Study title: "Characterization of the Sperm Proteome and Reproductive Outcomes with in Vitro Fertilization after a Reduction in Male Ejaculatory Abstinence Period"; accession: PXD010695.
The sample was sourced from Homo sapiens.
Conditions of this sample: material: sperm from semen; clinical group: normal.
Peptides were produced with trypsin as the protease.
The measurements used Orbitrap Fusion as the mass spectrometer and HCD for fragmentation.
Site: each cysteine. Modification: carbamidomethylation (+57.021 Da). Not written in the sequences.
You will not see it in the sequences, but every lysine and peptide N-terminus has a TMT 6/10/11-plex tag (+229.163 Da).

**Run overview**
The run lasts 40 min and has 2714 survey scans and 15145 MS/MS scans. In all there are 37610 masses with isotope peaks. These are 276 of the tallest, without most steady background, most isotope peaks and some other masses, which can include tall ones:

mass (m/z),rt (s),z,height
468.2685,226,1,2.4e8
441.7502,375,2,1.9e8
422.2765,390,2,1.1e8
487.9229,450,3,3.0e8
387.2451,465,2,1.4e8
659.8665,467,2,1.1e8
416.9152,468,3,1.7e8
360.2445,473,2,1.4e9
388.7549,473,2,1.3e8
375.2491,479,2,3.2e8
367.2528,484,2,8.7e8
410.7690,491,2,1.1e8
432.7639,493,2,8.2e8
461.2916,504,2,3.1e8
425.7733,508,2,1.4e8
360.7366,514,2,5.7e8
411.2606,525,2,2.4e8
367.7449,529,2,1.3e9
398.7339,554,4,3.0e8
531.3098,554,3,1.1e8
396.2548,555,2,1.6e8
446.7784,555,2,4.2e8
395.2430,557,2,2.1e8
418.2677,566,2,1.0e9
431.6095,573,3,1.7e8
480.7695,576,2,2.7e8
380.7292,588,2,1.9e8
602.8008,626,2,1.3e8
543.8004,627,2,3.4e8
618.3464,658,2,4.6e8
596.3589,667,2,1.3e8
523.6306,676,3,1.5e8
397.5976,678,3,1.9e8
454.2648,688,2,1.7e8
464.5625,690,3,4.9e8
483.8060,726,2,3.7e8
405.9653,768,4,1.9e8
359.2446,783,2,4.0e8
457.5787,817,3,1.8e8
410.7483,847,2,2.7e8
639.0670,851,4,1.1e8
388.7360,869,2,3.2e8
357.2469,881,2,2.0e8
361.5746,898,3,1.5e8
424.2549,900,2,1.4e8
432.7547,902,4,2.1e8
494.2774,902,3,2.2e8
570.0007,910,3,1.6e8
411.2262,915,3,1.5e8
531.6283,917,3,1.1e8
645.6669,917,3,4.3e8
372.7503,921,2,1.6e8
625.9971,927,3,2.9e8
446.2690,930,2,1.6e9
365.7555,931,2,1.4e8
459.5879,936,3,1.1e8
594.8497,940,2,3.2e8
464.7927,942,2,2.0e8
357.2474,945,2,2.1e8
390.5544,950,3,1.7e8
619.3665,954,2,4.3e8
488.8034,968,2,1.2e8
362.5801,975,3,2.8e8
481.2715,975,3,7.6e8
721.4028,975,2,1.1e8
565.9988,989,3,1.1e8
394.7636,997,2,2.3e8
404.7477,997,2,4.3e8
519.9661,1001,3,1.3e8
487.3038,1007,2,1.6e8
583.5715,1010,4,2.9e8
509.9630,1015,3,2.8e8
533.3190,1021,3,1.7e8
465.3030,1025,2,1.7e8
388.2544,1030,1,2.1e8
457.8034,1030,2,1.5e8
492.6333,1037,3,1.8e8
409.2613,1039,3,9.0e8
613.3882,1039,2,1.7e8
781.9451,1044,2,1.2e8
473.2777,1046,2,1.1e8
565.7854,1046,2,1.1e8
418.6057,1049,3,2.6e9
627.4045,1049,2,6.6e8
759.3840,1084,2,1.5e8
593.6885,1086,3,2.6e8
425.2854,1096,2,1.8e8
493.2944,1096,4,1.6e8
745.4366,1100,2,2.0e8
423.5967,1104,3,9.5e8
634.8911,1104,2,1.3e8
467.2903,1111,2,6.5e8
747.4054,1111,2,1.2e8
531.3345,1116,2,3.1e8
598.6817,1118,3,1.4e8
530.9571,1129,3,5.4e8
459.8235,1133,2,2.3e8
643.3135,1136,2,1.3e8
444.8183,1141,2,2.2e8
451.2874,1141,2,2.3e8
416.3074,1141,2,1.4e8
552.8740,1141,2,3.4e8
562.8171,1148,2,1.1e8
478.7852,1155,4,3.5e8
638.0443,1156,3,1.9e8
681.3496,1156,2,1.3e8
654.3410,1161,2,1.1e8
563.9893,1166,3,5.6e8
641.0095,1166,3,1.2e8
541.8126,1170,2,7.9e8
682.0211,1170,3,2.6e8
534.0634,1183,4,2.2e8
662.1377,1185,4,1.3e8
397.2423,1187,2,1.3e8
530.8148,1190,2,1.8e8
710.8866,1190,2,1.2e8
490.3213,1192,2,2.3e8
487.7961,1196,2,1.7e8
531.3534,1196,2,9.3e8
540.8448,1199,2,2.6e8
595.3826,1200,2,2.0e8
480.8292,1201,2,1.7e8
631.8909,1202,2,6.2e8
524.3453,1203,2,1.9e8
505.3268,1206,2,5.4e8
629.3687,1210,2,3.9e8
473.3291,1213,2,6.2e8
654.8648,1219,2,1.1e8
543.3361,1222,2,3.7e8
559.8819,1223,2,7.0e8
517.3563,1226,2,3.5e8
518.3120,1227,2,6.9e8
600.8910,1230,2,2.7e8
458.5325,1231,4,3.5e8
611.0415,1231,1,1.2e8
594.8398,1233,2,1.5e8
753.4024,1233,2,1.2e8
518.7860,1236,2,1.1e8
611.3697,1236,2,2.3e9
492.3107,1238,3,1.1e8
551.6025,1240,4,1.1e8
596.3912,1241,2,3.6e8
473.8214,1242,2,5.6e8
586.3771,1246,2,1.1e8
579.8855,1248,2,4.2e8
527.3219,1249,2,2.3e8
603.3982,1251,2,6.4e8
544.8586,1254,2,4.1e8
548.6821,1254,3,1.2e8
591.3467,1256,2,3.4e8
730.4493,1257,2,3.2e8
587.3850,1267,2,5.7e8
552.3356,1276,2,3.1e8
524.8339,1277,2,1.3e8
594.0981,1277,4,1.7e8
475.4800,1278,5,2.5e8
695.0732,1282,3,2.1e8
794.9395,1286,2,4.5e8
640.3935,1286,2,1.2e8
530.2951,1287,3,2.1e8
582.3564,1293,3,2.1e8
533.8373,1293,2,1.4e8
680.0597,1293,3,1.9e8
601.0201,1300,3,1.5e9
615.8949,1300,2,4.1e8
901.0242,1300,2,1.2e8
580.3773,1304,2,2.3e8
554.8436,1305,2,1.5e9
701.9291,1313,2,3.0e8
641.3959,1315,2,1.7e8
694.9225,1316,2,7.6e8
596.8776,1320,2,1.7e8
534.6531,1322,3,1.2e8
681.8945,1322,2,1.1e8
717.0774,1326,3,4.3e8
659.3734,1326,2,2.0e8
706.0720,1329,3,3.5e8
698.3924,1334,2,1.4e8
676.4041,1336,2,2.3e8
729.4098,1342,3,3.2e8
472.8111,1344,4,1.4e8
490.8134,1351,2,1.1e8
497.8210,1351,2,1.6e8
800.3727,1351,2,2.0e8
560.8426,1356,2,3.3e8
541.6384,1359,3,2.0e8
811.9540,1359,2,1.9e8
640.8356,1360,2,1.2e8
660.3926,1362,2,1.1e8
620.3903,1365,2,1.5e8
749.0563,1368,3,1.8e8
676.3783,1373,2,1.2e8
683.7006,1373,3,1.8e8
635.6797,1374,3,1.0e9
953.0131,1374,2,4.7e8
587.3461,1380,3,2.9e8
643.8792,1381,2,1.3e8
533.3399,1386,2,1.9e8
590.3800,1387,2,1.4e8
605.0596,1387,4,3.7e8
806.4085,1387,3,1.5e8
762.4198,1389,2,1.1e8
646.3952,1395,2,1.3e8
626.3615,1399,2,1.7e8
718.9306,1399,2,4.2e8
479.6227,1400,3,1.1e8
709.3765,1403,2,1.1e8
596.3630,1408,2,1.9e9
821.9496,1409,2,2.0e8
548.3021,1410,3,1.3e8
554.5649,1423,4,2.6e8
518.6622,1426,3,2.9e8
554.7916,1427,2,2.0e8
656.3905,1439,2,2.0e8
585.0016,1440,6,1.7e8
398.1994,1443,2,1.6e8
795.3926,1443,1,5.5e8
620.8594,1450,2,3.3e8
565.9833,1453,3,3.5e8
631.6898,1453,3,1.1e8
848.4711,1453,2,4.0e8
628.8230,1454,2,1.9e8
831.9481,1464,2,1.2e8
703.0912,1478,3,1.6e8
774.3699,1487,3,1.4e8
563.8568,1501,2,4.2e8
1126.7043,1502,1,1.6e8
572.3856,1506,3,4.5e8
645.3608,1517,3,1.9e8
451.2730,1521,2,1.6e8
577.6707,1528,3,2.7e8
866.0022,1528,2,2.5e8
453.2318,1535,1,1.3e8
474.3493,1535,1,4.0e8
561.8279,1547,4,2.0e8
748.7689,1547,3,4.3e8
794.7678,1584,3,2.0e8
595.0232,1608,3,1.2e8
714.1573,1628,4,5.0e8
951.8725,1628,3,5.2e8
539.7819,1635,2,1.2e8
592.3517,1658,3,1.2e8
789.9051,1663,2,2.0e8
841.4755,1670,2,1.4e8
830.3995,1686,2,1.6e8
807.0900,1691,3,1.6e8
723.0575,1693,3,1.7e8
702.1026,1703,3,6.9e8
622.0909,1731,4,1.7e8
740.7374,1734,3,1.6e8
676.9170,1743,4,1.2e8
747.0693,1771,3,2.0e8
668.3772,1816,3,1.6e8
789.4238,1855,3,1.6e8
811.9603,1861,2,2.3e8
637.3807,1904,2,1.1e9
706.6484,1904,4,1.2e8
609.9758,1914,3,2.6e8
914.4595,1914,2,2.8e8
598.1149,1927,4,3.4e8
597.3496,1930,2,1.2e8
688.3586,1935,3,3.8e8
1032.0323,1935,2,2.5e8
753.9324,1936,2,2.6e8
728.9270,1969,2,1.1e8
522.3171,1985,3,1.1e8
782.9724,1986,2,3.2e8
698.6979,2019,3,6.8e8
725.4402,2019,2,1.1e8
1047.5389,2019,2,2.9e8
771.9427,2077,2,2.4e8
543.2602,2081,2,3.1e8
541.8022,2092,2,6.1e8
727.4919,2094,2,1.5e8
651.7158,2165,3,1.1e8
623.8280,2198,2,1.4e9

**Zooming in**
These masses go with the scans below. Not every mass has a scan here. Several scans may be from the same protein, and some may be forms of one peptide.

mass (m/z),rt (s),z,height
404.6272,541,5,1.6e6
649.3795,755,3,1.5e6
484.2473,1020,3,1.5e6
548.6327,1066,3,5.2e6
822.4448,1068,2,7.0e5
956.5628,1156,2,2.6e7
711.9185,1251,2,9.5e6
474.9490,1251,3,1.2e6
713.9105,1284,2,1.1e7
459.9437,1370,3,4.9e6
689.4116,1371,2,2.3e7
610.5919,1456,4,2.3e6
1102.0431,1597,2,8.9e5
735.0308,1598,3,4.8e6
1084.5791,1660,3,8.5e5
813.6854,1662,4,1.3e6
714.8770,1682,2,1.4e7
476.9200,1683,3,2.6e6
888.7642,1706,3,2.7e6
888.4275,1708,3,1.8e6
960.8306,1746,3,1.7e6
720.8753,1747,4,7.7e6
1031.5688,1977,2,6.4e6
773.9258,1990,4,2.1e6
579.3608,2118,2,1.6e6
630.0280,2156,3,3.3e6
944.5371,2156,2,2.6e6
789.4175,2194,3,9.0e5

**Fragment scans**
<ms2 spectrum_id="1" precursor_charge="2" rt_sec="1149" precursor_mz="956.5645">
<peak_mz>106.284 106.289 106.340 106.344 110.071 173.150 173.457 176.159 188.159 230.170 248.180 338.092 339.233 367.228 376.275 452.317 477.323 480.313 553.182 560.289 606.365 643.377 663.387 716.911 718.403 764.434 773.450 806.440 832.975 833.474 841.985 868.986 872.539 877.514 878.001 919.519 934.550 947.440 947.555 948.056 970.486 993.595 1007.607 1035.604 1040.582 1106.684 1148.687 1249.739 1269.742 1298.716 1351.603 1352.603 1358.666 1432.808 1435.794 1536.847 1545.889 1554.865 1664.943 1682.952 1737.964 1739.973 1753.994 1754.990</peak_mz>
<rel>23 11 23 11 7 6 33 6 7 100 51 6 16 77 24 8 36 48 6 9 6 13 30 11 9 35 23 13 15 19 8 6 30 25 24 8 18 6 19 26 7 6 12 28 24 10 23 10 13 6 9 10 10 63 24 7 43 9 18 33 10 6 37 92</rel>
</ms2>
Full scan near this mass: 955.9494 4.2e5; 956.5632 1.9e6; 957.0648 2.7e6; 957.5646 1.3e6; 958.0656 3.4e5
Assignment: none found

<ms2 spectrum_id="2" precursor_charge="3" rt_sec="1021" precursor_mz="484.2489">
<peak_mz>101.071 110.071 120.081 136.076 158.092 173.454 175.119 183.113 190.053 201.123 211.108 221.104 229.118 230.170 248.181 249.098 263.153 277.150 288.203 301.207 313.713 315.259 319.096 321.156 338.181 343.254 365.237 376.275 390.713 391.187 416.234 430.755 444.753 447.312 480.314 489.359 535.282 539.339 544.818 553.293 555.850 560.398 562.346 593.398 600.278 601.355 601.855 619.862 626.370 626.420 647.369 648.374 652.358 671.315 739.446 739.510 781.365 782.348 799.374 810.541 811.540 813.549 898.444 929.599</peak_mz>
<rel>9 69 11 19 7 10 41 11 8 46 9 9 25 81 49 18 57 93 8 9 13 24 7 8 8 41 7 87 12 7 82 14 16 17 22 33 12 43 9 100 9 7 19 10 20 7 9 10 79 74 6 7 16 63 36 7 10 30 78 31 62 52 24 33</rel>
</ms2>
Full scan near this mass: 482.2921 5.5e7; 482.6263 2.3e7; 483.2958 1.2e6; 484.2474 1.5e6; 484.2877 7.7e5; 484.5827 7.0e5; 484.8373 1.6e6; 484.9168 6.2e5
Assignment: AN[Deamidated]HVQADFYR 99%
Assignments:
- 553.293: b3
- 277.150: b3^2
- 416.234: b2
- 230.170: cleaved tag
- 799.374: y6
- 110.071: H immonium
- 671.315: y5
- 175.119: y1
- 782.348: y6-NH3
- 898.444: y7
- 600.278: y4
- 136.076: Y immonium
- 652.358: b4
- 535.282: b3-H2O
- 390.713: b5^2
- 120.081: F immonium
- 781.365: y6-H2O
- 101.071: Q immonium
- 301.207: b1
- 338.181: y2
- 321.156: y2-NH3
- 391.187: y6-H2O^2
- 158.092: y1-NH3

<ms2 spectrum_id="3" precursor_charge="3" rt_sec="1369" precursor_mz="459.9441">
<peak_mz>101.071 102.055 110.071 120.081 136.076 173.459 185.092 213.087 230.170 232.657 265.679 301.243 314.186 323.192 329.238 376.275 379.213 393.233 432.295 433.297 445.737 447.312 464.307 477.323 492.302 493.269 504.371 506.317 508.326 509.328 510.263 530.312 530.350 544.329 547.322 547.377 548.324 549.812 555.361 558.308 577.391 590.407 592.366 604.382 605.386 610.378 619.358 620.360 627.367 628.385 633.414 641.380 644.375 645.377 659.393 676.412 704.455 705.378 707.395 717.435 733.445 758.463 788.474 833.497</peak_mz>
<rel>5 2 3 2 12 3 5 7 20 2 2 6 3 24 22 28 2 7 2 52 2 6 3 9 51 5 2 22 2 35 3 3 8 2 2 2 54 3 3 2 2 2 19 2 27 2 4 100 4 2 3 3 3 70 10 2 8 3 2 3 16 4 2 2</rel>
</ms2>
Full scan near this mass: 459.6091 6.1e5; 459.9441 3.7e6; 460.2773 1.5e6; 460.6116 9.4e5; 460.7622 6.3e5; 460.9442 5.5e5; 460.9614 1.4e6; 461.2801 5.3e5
Assignment: VYQLPDGK 99%
Assignments:
- 620.360: b3
- 645.377: y4
- 548.324: y3
- 433.297: y2
- 492.302: b2
- 376.275: y1
- 323.192: y4^2
- 329.238: b1
- 230.170: cleaved tag
- 592.366: a3
- 733.445: b4
- 136.076: Y immonium
- 213.087: int. PD
- 301.243: a1
- 185.092: int. PD-CO
- 101.071: Q immonium
- 758.463: y5
- 627.367: y4-H2O
- 464.307: a2
- 314.186: y4-H2O^2
- 530.312: y3-H2O

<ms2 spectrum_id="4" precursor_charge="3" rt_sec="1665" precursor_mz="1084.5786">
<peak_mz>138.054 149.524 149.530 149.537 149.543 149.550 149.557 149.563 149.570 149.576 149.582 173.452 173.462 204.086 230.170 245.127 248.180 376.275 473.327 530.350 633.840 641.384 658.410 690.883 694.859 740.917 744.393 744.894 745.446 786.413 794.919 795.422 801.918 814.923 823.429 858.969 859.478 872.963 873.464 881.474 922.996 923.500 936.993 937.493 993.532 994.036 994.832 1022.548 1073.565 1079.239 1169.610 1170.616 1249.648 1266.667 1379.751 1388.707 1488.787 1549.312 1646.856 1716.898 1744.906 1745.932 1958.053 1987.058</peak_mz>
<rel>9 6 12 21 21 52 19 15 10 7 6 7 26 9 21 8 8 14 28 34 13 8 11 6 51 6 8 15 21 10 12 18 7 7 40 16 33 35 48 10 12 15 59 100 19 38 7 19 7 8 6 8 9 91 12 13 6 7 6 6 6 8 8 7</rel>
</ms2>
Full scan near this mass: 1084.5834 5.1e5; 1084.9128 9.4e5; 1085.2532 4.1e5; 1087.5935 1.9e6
Assignment: GGLRPSYQANDVTGVQLPFYNSQGPK 99%
Assignments:
- 937.493: b16^2 isotope
- 1266.667: y9
- 936.993: b16^2
- 694.859: b11^2
- 873.464: b15^2 isotope
- 823.429: b14^2
- 994.036: b17^2 isotope
- 872.963: b15^2
- 530.350: y3
- 859.478: y6
- 473.327: y2
- 745.446: y5
- 230.170: cleaved tag
- 1022.548: y7
- 993.532: b17^2
- 795.422: y12-NH3^2
- 923.500: y15-H2O^2
- 376.275: y1
- 1388.707: b11
- 633.840: y9^2
- 1379.751: y10
- 794.919: b13^2
- 658.410: y4
- 1249.648: y9-NH3
- 744.393: b12^2
- 1170.616: y8 isotope
- 245.127: int. PF
- 641.384: y4-NH3
- 1073.565: y18-H2O^2
- 814.923: b14-NH3^2
- 1169.610: y8
- 1646.856: y13-NH3
- 1744.906: b15

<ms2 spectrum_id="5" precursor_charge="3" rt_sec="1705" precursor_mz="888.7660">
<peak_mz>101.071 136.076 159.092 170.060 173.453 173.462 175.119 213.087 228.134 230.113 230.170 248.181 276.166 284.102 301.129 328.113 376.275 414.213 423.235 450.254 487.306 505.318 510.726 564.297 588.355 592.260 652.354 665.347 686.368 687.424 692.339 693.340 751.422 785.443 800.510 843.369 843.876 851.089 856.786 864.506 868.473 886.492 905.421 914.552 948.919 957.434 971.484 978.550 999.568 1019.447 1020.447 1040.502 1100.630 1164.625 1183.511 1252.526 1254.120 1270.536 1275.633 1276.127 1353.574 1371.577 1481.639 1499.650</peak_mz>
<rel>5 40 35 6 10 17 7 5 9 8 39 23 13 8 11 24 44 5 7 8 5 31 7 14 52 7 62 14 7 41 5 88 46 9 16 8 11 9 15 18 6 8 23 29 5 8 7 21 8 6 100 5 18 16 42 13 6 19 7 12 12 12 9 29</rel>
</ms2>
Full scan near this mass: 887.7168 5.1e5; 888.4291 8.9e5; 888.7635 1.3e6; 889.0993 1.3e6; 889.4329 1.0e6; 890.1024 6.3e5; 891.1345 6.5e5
Assignment: GYNEPDDYSTQWNLVM[Oxidation]EK at M+1 99%
Assignments:
- 1020.447: b7
- 693.340: b4
- 652.354: y3
- 588.355: y3-CH4SO
- 751.422: y4
- 376.275: y1
- 1183.511: b8
- 687.424: y4-CH4SO
- 136.076: Y immonium
- 230.170: cleaved tag
- 159.092: W immonium
- 505.318: y2
- 1499.650: b11
- 914.552: y6-CH4SO
- 328.113: int. PDD
- 905.421: b6
- 978.550: y6
- 1270.536: b9
- 1100.630: y7-CH4SO
- 864.506: y5
- 800.510: y5-CH4SO
- 1164.625: y7
- 665.347: a4
- 564.297: b3
- 1252.526: b9-H2O
- 1353.574: b10-H2O
- 301.129: int. WN
- 1481.639: b11-H2O
- 228.134: int. NL
- 450.254: b2
- 230.113: int. TQ
- 101.071: Q immonium
- 414.213: int. WNL
- 213.087: int. PD
- 487.306: y2-H2O

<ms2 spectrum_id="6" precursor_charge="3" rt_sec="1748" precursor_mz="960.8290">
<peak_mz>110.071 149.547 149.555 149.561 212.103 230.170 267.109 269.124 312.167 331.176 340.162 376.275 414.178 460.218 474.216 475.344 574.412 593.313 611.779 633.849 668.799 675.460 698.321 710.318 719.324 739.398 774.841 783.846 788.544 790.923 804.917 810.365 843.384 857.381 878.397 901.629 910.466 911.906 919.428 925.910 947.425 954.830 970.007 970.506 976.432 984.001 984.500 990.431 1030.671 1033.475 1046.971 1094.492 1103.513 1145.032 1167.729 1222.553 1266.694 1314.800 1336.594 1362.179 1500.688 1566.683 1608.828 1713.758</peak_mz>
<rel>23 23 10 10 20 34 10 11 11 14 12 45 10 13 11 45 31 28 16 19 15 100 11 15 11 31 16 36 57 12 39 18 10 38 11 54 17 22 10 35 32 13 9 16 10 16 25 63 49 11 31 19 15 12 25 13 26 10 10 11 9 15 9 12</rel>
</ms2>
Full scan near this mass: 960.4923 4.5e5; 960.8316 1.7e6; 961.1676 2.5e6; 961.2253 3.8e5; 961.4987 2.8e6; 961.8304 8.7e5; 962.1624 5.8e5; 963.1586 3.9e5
Assignment: FTDCGHFQNTEFHELITVVK 99%
Assignments:
- 675.460: y4
- 990.431: b14^2
- 788.544: y5
- 901.629: y6
- 1030.671: y7
- 475.344: y2
- 376.275: y1
- 857.381: b12^2
- 783.846: b11^2
- 925.910: b13^2
- 230.170: cleaved tag
- 947.425: b6
- 1046.971: b15^2
- 574.412: y3
- 593.313: b3
- 1167.729: y8
- 110.071: H immonium
- 1094.492: b7
- 810.365: b5
- 611.779: b8^2
- 774.841: b11-H2O^2
- 1566.683: b11
- 1103.513: b16^2
- 668.799: b9^2
- 710.318: b10-H2O^2
- 954.830: precursor-H2O^3
- 1222.553: b8
- 1145.032: b17-H2O^2
- 1713.758: b12
- 474.216: b6^2
- 719.324: b10^2
- 414.178: int. EFH
- 1314.800: y9
- 267.109: int. HE
- 1336.594: b9
- 919.428: a6

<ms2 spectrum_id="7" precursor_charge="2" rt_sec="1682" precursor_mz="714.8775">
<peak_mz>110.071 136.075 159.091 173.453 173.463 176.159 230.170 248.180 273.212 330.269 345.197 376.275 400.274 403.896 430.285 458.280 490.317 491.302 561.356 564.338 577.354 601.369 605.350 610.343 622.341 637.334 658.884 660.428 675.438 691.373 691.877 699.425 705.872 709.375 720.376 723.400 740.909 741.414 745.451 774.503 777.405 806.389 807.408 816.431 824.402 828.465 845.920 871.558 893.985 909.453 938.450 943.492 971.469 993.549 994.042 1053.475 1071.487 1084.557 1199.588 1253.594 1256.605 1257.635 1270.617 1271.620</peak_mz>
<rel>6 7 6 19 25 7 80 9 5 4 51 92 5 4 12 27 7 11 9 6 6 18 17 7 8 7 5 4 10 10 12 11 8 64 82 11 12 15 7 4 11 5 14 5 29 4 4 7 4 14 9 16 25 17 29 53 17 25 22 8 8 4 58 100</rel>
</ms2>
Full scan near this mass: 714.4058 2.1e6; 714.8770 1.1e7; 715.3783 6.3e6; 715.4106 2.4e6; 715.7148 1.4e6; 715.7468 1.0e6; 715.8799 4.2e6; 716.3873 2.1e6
Assignment: DLFDSMDK 99%
Assignments:
- 376.275: y1
- 720.376: b4
- 230.170: cleaved tag
- 709.375: y4
- 1053.475: b7
- 345.197: b1
- 824.402: y5
- 458.280: b2
- 1084.557: y7
- 971.469: y6
- 605.350: b3
- 807.408: b5
- 430.285: a2
- 491.302: y2
- 938.450: b6
- 705.872: precursor-H2O^2
- 622.341: y3
- 577.354: a3
- 806.389: y5-H2O
Probably mixed in: GILADEDSSRPVWLK, charge 3, m/z 715.41; its peaks: b2 400.274, y3 675.438, b5 699.425, y4 774.503, b6 828.465, y5 871.558, b7 943.492

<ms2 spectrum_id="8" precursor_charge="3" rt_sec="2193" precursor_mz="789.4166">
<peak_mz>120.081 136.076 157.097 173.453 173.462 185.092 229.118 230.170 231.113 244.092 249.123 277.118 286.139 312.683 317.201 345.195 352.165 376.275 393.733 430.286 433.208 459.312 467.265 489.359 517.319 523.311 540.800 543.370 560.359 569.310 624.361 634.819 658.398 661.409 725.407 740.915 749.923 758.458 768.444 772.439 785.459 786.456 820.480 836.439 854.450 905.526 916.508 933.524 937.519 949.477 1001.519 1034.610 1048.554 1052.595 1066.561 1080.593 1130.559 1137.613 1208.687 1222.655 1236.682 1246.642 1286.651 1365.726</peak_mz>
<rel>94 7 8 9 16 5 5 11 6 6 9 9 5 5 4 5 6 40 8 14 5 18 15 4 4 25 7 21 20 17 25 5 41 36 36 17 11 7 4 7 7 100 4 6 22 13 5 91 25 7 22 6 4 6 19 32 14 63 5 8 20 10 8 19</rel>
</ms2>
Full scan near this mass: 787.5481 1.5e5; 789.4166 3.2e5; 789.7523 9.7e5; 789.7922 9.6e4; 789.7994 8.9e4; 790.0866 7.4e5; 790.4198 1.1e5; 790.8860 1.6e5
Assignment: SLIDQFFGVEFETTM[Oxidation]K 99%
Assignments:
- 786.456: b5
- 120.081: F immonium
- 933.524: b6
- 1137.613: b8
- 658.398: b4
- 376.275: y1
- 725.407: y4
- 661.409: y4-CH4SO
- 1080.593: b7
- 624.361: y3
- 937.519: y6-CH4SO
- 523.311: y2
- 854.450: y5
- 1001.519: y6
- 543.370: b3
- 1236.682: b9
- 560.359: y3-CH4SO
- 1066.561: y7-CH4SO
- 1365.726: b10
- 459.312: y2-CH4SO
- 430.286: b2
- 1130.559: y7
- 905.526: a6
- 230.170: cleaved tag
- 249.123: int. EF-CO
- 277.118: int. EF
- 1222.655: y9-CH4SO
- 1286.651: y9
- 157.097: int. GV
- 758.458: a5
- 1052.595: a7
- 352.165: int. FFG
- 244.092: int. DQ
- 836.439: y5-H2O
- 634.819: y9-H2O^2
- 229.118: int. ID
- 312.683: y3^2
- 433.208: int. FGVE
- 1208.687: a9
- 286.139: int. GVE
- 317.201: b1
- 768.444: b5-H2O

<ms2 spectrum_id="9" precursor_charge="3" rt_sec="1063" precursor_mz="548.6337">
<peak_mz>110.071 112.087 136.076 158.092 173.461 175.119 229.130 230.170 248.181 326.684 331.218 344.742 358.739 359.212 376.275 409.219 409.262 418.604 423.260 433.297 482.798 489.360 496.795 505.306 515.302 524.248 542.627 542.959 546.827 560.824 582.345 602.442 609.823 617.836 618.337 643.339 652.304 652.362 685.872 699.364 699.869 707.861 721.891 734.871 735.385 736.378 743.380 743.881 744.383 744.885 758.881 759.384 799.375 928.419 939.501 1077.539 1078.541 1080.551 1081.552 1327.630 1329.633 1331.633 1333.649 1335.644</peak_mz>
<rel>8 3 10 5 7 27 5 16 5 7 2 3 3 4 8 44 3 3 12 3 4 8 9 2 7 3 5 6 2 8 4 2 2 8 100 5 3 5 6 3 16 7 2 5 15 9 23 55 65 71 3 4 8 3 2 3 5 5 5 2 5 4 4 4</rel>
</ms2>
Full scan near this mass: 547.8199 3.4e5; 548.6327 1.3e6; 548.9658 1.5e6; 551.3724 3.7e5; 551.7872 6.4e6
Assignment: EKEFQDYAR 99%
Assignments:
- 618.337: b6^2
- 409.219: y3
- 175.119: y1
- 699.869: b7^2
- 230.170: cleaved tag
- 735.385: b8^2
- 423.260: b3^2
- 136.076: Y immonium
- 496.795: b4^2
- 799.375: y6
- 560.824: b5^2
- 542.959: precursor-NH3^3
- 643.339: y8^2
- 542.627: precursor-H2O^3
- 158.092: y1-NH3
- 229.130: y2-NH3
- 359.212: b1
- 652.304: y5
- 358.739: b2^2
- 928.419: y7
- 524.248: y4
- 112.087: R-NH3 immonium
- 331.218: a1
- 609.823: b6-NH3^2

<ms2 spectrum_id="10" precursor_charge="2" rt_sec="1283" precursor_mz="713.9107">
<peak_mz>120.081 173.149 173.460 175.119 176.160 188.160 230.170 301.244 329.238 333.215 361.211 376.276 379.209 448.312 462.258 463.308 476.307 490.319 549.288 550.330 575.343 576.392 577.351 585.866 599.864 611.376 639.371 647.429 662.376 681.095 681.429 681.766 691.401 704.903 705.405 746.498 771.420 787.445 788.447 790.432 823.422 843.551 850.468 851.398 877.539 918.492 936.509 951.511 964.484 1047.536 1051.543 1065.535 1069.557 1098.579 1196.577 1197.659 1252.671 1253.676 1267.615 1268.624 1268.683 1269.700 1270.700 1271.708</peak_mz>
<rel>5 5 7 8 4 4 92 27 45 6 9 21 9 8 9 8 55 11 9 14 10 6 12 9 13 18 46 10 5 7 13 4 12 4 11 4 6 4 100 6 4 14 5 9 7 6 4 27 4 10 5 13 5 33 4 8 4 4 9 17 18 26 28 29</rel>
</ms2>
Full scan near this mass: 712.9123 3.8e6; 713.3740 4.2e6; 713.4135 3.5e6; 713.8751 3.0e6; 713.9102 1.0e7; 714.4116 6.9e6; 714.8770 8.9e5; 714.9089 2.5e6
Assignment: VFYPNSNK 99%
Assignments:
- 788.447: y5
- 230.170: cleaved tag
- 476.307: b2
- 639.371: b3
- 329.238: b1
- 1098.579: y7
- 301.244: a1
- 951.511: y6
- 376.276: y1
- 611.376: a3
- 577.351: y3
- 691.401: y4
- 490.319: y2
- 448.312: a2
- 771.420: y5-NH3
- 850.468: b5
- 1051.543: b7
- 120.081: F immonium
- 704.903: precursor-H2O^2

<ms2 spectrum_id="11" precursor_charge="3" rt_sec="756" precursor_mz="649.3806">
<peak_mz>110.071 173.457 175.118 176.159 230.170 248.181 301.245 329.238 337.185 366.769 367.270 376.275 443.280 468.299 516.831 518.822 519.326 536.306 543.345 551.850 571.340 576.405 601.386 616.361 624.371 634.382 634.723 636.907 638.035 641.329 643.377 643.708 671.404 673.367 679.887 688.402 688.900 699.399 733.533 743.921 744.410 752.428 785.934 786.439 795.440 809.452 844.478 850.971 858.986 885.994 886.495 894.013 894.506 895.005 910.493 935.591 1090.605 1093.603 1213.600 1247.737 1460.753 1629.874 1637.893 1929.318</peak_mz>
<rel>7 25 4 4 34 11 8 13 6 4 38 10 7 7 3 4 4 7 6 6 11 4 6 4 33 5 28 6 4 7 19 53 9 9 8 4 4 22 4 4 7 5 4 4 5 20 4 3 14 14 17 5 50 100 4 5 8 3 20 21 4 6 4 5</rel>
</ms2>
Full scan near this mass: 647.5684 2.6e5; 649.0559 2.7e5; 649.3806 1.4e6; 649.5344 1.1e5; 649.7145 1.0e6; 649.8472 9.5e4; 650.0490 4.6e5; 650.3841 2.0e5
Assignment: VNQQPNTSDKK 99%
Assignments:
- 643.708: precursor-NH3^3
- 367.270: y2^2
- 230.170: cleaved tag
- 624.371: y7^2
- 699.399: b4
- 1247.737: y7
- 809.452: y10^2
- 1213.600: b9
- 643.377: precursor-H2O^3
- 329.238: b1
- 571.340: b3
- 376.275: y1
- 671.404: a4
- 679.887: y8-NH3^2
- 301.245: a1
- 443.280: b2
- 468.299: y4^2
- 543.345: a3
- 935.591: y4
- 752.428: y9^2
- 786.439: b10^2 isotope
- 733.533: y2
- 688.900: y8^2 isotope
- 743.921: y9-NH3^2
- 519.326: y5^2 isotope
- 518.822: y5^2
- 785.934: b10^2
- 910.493: b6
- 688.402: y8^2

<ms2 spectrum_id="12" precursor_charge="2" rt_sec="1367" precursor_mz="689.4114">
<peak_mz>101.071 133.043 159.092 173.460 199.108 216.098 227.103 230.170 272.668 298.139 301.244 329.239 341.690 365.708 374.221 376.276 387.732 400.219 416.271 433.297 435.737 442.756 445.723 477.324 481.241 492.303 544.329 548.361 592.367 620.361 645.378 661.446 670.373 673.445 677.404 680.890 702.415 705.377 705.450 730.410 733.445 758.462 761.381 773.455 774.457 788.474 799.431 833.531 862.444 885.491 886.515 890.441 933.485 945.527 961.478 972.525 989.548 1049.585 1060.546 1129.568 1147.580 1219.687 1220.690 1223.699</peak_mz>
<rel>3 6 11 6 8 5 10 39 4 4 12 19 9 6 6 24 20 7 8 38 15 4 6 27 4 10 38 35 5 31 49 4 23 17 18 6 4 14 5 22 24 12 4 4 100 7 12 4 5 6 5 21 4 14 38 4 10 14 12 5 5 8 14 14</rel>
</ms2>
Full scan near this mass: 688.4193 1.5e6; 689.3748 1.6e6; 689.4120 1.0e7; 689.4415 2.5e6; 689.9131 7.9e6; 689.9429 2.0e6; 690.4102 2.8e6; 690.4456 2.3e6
Same neutral mass as scan 3, in a different charge state and at about the same time. Recurring here: scan 3's b1, b2, b3, b4, y1, y2, y4 and y5.
Assignment: VYQLPDGK 99%
Assignments:
- 645.378: y4
- 230.170: cleaved tag
- 433.297: y2
- 620.361: b3
- 376.276: y1
- 733.445: b4
- 329.239: b1
- 1049.585: y7
- 945.527: b6
- 301.244: a1
- 758.462: y5
- 492.303: b2
- 416.271: y2-NH3
- 886.515: y6
- 705.450: a4
- 592.367: a3
- 101.071: Q immonium

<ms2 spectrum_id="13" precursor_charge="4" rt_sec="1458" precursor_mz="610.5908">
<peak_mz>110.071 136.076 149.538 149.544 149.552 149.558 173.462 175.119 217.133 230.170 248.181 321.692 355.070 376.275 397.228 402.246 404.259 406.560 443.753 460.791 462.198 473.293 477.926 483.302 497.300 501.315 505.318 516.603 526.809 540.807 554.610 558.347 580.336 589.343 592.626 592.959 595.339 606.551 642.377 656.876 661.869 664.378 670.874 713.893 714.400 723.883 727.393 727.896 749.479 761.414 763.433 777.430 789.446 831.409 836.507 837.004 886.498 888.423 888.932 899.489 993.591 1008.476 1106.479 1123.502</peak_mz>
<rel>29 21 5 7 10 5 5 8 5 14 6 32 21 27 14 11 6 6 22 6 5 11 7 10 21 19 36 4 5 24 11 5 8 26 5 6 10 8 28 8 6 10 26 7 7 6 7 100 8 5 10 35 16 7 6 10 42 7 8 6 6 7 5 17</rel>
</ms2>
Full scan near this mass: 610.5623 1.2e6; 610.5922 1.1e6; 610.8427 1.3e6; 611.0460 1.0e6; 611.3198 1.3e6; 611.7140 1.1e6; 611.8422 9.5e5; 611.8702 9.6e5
Assignment: KGYWPSYNVPFHEK 99%
Assignments:
- 727.896: b8^2
- 886.498: y5
- 505.318: y2
- 777.430: b9^2
- 321.692: y3^2
- 110.071: H immonium
- 642.377: y3
- 376.275: y1
- 589.343: b6^2
- 670.874: b7^2
- 443.753: y5^2
- 497.300: b4^2
- 136.076: Y immonium
- 789.446: y4
- 230.170: cleaved tag
- 580.336: b6-H2O^2
- 723.883: y10^2
- 993.591: b4
- 899.489: b11^2
- 661.869: b7-H2O^2
- 404.259: b3^2
- 462.198: int. PSYN

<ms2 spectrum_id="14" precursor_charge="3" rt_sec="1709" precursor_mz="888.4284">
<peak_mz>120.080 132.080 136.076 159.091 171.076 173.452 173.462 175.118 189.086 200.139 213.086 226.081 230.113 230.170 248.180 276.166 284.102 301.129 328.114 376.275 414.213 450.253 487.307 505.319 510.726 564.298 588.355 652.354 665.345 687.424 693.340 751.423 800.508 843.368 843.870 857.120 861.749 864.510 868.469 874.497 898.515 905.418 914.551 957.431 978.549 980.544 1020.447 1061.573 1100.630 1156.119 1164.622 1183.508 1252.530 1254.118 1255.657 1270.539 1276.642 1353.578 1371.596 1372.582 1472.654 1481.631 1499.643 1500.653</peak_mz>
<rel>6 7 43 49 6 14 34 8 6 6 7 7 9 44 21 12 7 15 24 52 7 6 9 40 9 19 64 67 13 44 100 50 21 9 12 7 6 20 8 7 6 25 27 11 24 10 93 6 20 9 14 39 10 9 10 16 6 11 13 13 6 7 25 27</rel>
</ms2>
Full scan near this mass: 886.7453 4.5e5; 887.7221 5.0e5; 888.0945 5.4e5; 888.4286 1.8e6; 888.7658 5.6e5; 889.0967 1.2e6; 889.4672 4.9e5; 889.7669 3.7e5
Assignment: GYNEPDDYSTQWNLVM[Oxidation]EK 99%
Assignments:
- 693.340: b4
- 1020.447: b7
- 652.354: y3
- 588.355: y3-CH4SO
- 376.275: y1
- 751.423: y4
- 159.091: W immonium
- 687.424: y4-CH4SO
- 230.170: cleaved tag
- 136.076: Y immonium
- 505.319: y2
- 1183.508: b8
- 914.551: y6-CH4SO
- 1500.653: b11 isotope
- 905.418: b6
- 1499.643: b11
- 328.114: int. PDD
- 978.549: y6
- 800.508: y5-CH4SO
- 864.510: y5
- 1100.630: y7-CH4SO
- 564.298: b3
- 1270.539: b9
- 301.129: int. WN
- 1164.622: y7
- 1371.596: b10
- 665.345: a4
- 1353.578: b10-H2O
- 1252.530: b9-H2O
- 230.113: int. TQ
- 487.307: y2-H2O
- 414.213: int. WNL
- 1481.631: b11-H2O
- 213.086: int. PD
- 450.253: b2
- 171.076: int. ST-H2O
- 189.086: int. ST

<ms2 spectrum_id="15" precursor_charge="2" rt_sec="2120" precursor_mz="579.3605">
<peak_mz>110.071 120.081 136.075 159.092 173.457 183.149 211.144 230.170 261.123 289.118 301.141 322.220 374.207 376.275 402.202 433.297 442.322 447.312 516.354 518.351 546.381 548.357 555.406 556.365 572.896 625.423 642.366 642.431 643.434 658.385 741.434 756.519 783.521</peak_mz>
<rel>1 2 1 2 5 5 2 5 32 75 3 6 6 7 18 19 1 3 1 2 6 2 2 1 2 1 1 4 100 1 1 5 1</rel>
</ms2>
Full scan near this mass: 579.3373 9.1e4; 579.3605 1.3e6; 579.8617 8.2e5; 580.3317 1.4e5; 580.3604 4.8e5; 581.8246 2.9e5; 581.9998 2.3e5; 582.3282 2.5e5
Assignment: no peptide assigned

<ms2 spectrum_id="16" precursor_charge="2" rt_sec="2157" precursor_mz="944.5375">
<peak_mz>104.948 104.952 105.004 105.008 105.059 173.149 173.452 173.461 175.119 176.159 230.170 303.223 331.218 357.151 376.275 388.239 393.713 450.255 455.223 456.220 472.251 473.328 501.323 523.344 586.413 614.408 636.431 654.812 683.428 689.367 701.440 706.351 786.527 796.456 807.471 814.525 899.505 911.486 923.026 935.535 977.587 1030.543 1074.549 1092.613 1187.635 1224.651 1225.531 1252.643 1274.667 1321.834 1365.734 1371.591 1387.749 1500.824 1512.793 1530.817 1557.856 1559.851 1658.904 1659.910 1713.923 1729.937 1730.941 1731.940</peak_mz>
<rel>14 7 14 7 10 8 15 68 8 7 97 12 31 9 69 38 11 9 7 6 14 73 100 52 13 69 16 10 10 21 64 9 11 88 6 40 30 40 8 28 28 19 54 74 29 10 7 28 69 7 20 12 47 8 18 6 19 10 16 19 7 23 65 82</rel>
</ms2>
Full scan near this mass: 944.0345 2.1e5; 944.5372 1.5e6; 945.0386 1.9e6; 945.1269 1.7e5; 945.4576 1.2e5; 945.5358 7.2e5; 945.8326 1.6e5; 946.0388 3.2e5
Assignment: TGIISLYDCIFK 99%
Assignments:
- 501.323: b3
- 230.170: cleaved tag
- 796.456: y4
- 1092.613: b8
- 473.328: a3
- 376.275: y1
- 614.408: b4
- 1274.667: y8
- 701.440: b5
- 1074.549: y6
- 523.344: y2
- 1387.749: y9
- 814.525: b6
- 911.486: y5
- 388.239: b2
- 331.218: b1
- 1187.635: y7
- 977.587: b7
- 1252.643: b9
- 935.535: precursor-H2O^2
- 1365.734: b10
- 1557.856: y11
- 1512.793: b11
- 636.431: y3
- 586.413: a4
- 303.223: a1
- 786.527: a6
- 1224.651: a9
- 683.428: b5-H2O
- 1500.824: y10

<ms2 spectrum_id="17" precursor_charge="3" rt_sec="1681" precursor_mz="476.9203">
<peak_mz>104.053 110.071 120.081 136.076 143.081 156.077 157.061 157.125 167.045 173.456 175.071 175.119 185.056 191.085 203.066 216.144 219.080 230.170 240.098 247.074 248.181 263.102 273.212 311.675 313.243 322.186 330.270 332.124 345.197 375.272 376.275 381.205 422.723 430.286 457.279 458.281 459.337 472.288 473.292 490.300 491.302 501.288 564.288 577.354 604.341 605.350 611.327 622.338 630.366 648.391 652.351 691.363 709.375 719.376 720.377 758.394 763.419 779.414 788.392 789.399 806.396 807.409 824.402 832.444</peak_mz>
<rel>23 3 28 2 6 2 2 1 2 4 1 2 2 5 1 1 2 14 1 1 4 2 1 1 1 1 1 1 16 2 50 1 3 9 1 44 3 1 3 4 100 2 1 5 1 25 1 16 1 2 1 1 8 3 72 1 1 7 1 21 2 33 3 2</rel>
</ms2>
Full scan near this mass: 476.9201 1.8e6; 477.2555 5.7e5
Same neutral mass as scan 7, in a different charge state and at about the same time. The peaks in common include scan 7's b3, b4, b5, y1, y2, y3, y4 and y5.
Assignment: DLFDSMDK 99%
Assignments:
- 491.302: y2
- 720.377: b4
- 376.275: y1
- 458.281: b2
- 807.409: b5
- 120.081: F immonium
- 605.350: b3
- 104.053: M immonium
- 789.399: b5-H2O
- 345.197: b1
- 622.338: y3
- 230.170: cleaved tag
- 430.286: a2
- 709.375: y4
- 779.414: a5
- 191.085: int. SM-CO
- 577.354: a3
- 473.292: y2-H2O
- 824.402: y5
- 219.080: int. SM
- 263.102: int. FD
- 806.396: y5-H2O
- 185.056: int. DS-H2O
- 247.074: int. MD
- 175.071: int. DS-CO
- 311.675: y3^2
- 691.363: y4-H2O
- 203.066: int. DS

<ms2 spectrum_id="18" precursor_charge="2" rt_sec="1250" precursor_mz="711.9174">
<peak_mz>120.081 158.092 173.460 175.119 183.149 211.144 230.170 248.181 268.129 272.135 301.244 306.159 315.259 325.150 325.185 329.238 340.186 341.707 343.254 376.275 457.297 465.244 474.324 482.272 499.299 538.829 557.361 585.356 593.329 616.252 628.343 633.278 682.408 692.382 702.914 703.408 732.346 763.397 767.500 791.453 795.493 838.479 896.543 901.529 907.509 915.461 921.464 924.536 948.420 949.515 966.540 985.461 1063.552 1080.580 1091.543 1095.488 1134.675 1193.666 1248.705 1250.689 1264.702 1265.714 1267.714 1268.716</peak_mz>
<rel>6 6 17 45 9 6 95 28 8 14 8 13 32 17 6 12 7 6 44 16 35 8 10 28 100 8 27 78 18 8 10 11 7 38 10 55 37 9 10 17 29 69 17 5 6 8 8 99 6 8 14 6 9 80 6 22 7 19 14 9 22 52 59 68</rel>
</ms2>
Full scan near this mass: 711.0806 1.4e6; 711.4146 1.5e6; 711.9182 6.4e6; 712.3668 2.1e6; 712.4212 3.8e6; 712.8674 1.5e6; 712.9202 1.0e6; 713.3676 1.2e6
Assignment: INQPIEPLNR 99%
Assignments:
- 499.299: y4
- 924.536: b6
- 230.170: cleaved tag
- 1080.580: y9
- 585.356: b3
- 838.479: y7
- 703.408: precursor-NH3^2
- 175.119: y1
- 343.254: b1
- 457.297: b2
- 315.259: a1
- 795.493: b5
- 482.272: y4-NH3
- 557.361: a3
- 896.543: a6
- 1248.705: b9
- 272.135: y2-NH3
- 966.540: y8
- 306.159: y5-NH3^2
- 702.914: precursor-H2O^2
- 767.500: a5
- 628.343: y5
- 183.149: int. PI-CO
- 1063.552: y9-NH3
- 949.515: y8-NH3
- 1134.675: b8
- 340.186: int. PIE
- 682.408: b4
- 158.092: y1-NH3
- 211.144: int. PI
- 907.509: b6-NH3
- 325.185: int. PLN
Probably mixed in: VFTDVPSNCR, charge 2, m/z 712.37; its peaks: y5 633.278, b4 692.382, y6 732.346, b5 791.453, y8 948.420, y9 1095.488

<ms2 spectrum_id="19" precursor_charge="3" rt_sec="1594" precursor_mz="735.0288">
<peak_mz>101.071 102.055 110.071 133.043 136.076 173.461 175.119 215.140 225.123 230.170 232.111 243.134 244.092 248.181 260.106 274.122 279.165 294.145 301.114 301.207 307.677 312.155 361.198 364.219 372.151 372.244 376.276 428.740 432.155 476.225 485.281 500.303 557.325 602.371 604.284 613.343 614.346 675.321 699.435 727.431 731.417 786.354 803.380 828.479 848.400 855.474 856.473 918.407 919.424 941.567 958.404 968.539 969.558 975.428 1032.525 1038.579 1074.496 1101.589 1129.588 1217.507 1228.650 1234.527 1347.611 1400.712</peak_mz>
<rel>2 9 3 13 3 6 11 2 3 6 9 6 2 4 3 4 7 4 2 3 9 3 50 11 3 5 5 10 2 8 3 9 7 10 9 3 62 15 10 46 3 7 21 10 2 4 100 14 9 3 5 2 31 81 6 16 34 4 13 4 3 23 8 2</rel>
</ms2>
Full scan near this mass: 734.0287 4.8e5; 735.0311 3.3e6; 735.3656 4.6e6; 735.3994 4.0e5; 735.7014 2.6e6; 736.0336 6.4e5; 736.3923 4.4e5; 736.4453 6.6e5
Assignment: AAQGGLELCVGDQAQDWR 99%
Assignments:
- 856.473: b7
- 975.428: y8
- 614.346: b5
- 361.198: y2
- 727.431: b6
- 1074.496: y9
- 969.558: b8
- 1234.527: y10
- 803.380: y6
- 675.321: y5
- 918.407: y7
- 133.043: C(cam) immonium
- 1129.588: b9
- 175.119: y1
- 699.435: a6
- 828.479: a7
- 500.303: b3
- 102.055: E immonium
- 604.284: y4
- 232.111: int. CV-CO
- 476.225: y3
- 1347.611: y11
- 786.354: y6-NH3
- 557.325: b4
- 230.170: cleaved tag
- 243.134: int. LE
- 958.404: y8-NH3
- 372.244: b2
- 274.122: int. LC
- 1101.589: a9
- 1217.507: y10-NH3
- 225.123: int. LE-H2O
- 941.567: a8
- 1228.650: b10
- 260.106: int. CV
- 301.207: b1
- 372.151: int. GDQA
- 432.155: int. CVGD
- 301.114: int. GDQ
- 215.140: int. LE-CO
- 244.092: int. DQ
- 1400.712: b12
- 101.071: Q immonium

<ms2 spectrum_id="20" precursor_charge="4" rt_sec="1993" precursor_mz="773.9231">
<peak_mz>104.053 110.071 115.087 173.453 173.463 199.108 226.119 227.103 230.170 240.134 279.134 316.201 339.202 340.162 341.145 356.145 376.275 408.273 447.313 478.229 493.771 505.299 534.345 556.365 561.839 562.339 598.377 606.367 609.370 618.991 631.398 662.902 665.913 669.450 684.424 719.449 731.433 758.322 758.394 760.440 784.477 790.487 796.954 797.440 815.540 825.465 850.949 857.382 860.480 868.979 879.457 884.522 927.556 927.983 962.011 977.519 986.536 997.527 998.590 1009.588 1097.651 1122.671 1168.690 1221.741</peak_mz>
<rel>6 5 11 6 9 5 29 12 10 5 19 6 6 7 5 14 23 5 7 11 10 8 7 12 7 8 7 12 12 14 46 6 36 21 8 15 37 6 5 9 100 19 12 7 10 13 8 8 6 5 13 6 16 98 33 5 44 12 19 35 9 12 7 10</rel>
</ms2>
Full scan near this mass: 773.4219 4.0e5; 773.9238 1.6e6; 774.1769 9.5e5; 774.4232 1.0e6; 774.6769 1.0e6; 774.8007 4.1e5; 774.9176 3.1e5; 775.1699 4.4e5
Assignment: IKN[Deamidated]GMTLLMMGSADALPEEPSAK 98%
Assignments:
- 631.398: y4
- 986.536: y7
- 731.433: b9^2
- 665.913: b8^2
- 962.011: b14^2
- 376.275: y1
- 356.145: int. PEE
- 825.465: b11^2
- 796.954: b10^2
- 997.527: b15^2
- 609.370: b7^2
- 230.170: cleaved tag
- 815.540: b3
- 493.771: y7^2
- 760.440: y5
- 534.345: y3
- 447.313: y2
- 104.053: M immonium
- 316.201: y4^2
- 868.979: b12^2
- 408.273: b3^2

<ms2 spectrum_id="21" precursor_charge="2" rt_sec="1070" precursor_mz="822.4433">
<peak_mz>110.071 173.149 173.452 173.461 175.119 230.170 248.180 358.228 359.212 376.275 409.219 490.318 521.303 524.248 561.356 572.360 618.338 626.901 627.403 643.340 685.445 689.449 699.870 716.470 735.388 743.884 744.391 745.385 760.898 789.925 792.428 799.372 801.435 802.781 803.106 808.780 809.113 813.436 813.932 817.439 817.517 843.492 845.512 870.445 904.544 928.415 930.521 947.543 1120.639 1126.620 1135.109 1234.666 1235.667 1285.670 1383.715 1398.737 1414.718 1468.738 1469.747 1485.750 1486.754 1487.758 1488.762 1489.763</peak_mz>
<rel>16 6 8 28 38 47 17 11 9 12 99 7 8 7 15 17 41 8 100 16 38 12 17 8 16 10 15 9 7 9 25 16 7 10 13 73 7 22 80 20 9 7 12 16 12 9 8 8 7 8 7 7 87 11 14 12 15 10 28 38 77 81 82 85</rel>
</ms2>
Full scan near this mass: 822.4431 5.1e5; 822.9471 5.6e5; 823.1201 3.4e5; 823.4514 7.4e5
Same neutral mass as scan 9, in a different charge state and at about the same time. Recurring here: that scan's b7^2, b8^2, y1, y3, y4, y6, y7 and y8^2.
Assignment: EKEFQDYAR 99%
Assignments:
- 409.219: y3
- 1235.667: b6
- 813.932: precursor-NH3^2
- 230.170: cleaved tag
- 618.338: b6^2
- 175.119: y1
- 813.436: precursor-H2O^2
- 699.870: b7^2
- 643.340: y8^2
- 799.372: y6
- 735.388: b8^2
- 845.512: b3
- 1398.737: b7
- 1285.670: y8
- 817.517: a3
- 359.212: b1
- 928.415: y7
- 716.470: b2
- 1120.639: b5
- 524.248: y4

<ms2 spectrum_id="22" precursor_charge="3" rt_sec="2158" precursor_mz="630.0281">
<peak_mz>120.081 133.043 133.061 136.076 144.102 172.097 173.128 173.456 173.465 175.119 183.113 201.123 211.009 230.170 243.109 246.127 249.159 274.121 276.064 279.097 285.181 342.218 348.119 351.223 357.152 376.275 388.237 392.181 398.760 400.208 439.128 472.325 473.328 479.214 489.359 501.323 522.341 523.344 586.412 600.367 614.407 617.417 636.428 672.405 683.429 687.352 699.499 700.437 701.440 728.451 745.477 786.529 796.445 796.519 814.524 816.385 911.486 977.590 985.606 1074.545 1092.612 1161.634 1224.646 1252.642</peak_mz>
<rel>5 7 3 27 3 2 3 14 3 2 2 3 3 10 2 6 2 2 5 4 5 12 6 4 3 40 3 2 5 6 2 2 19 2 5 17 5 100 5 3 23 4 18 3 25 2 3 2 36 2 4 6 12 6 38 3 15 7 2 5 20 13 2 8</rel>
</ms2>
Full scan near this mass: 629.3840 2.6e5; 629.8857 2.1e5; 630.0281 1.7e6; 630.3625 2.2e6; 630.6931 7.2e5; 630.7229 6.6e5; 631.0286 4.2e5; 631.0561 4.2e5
The same neutral mass as scan 16, at another charge and at about the same time. The peaks in common include scan 16's b7, b8, b9, y1, y2, y3, y5 and y6.
Assignment: TGIISLYDCIFK 99%
Assignments:
- 523.344: y2
- 376.275: y1
- 814.524: b6
- 701.440: b5
- 136.076: Y immonium
- 683.429: b5-H2O
- 614.407: b4
- 1092.612: b8
- 473.328: a3
- 636.428: y3
- 501.323: b3
- 911.486: y5
- 230.170: cleaved tag
- 1252.642: b9
- 133.043: C(cam) immonium
- 977.590: b7
- 796.519: b6-H2O
- 246.127: int. CI-CO
- 786.529: a6
- 586.412: a4
- 1074.545: y6
- 276.064: int. DC
- 120.081: F immonium
- 279.097: int. YD
- 388.237: b2
- 201.123: int. IS
- 173.128: int. IS-CO
- 1224.646: a9
- 439.128: int. YDC
- 392.181: int. LYD
- 479.214: int. SLYD
- 274.121: int. CI
- 183.113: int. IS-H2O

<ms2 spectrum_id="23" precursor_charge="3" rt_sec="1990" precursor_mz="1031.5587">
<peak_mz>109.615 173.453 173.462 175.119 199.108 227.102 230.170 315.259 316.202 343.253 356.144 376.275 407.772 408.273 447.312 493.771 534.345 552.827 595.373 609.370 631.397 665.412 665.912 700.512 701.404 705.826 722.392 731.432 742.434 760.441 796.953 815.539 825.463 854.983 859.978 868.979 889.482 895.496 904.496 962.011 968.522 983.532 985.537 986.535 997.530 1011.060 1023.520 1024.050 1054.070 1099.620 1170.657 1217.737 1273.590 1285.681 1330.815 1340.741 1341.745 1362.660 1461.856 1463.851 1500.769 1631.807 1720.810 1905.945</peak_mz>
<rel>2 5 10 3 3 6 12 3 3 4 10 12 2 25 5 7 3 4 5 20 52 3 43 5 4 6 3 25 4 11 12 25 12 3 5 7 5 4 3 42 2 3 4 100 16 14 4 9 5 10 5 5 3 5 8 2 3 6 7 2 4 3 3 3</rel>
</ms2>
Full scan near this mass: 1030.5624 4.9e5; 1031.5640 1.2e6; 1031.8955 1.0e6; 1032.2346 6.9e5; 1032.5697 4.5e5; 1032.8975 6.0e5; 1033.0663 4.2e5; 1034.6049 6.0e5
Same neutral mass as scan 20, in a different charge state and at about the same time. The peaks in common include scan 20's y1, y2, y3, y4, y4^2, y5, y7 and y7^2.
Assignment: IKN[Deamidated]GMTLLMMGSADALPEEPSAK 99%
Assignments:
- 986.535: y7
- 631.397: y4
- 665.912: b8^2
- 962.011: b14^2
- 815.539: b3
- 408.273: b3^2
- 731.432: b9^2
- 609.370: b7^2
- 997.530: b15^2
- 796.953: b10^2
- 230.170: cleaved tag
- 825.463: b11^2
- 376.275: y1
- 760.441: y5
- 1099.620: y8
- 356.144: int. PEE
- 1330.815: b8
- 1461.856: b9
- 493.771: y7^2
- 868.979: b12^2
- 227.102: int. PE
- 859.978: b12-H2O^2
- 447.312: y2
- 1285.681: y10
- 1217.737: b7
- 1170.657: y9
- 1054.070: b16^2
- 889.482: y6
- 700.512: b2
- 742.434: y5-H2O
- 343.253: b1
- 552.827: b6^2
- 895.496: b13-H2O^2
- 1500.769: y13
- 534.345: y3
- 904.496: b13^2
- 199.108: int. PE-CO
- 315.259: a1
- 316.202: y4^2
- 1631.807: y14
- 968.522: y7-H2O

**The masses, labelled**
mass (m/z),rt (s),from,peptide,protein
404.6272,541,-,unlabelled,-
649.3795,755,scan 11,VNQQPNTSDKK,USP14
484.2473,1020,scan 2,AN[Deamidated]HVQADFYR,CFAP90
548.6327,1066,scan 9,EKEFQDYAR,CFAP210
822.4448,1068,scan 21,EKEFQDYAR,CFAP210
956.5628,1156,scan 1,unlabelled,-
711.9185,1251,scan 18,INQPIEPLNR,CFAP90
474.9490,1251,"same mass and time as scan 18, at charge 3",INQPIEPLNR,CFAP90
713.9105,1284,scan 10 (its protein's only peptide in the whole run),VFYPNSNK,PIERCE1 (rests on one peptide)
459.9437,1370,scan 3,VYQLPDGK,ACTRT3
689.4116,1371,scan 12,VYQLPDGK,ACTRT3
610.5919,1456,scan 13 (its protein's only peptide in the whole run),KGYWPSYNVPFHEK,PLBD1 (rests on one peptide)
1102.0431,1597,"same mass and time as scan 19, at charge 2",AAQGGLELCVGDQAQDWR,ACTRT3
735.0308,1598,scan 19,AAQGGLELCVGDQAQDWR,ACTRT3
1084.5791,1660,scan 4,GGLRPSYQANDVTGVQLPFYNSQGPK,CFAP210
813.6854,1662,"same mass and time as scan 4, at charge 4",GGLRPSYQANDVTGVQLPFYNSQGPK,CFAP210
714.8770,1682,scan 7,DLFDSMDK,USP14
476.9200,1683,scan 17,DLFDSMDK,USP14
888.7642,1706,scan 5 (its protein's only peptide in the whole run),GYNEPDDYSTQWNLVM[Oxidation]EK at M+1,TSPAN16 (rests on one peptide)
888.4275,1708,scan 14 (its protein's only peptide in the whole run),GYNEPDDYSTQWNLVM[Oxidation]EK,TSPAN16 (rests on one peptide)
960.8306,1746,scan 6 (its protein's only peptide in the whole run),FTDCGHFQNTEFHELITVVK,RBBP9 (rests on one peptide)
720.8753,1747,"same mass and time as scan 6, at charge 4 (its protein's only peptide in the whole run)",FTDCGHFQNTEFHELITVVK,RBBP9 (rests on one peptide)
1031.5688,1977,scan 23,IKN[Deamidated]GMTLLMMGSADALPEEPSAK,USP14
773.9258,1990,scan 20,IKN[Deamidated]GMTLLMMGSADALPEEPSAK,USP14
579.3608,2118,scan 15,unlabelled,-
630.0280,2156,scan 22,TGIISLYDCIFK,CFAP90
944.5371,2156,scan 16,TGIISLYDCIFK,CFAP90
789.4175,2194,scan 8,SLIDQFFGVEFETTM[Oxidation]K,USP14

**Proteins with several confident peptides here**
- Scans 2, 16, 18 and 22: 3 peptides of Cilia- and flagella-associated protein 90 (CFAP90, A4QMS7). These scans cover residues 50-61, 106-115 and 120-129 of its 147 residues.
- Scans 3, 12 and 19: 2 peptides of Actin-related protein T3 (ACTRT3, Q9BYD9). These scans cover residues 44-61 and 236-243 of its 372 residues.
- Scans 4, 9 and 21: 2 peptides of Cilia- and flagella- associated protein 210 (CFAP210, Q0VFZ6). These scans cover residues 468-476 and 513-538 of its 552 residues.
- Scans 7, 8, 11, 17, 20 and 23: 4 peptides of Ubiquitin carboxyl-terminal hydrolase 14 (USP14, P54578). These scans cover residues 63-85, 158-165, 241-256 and 382-392 of its 494 residues.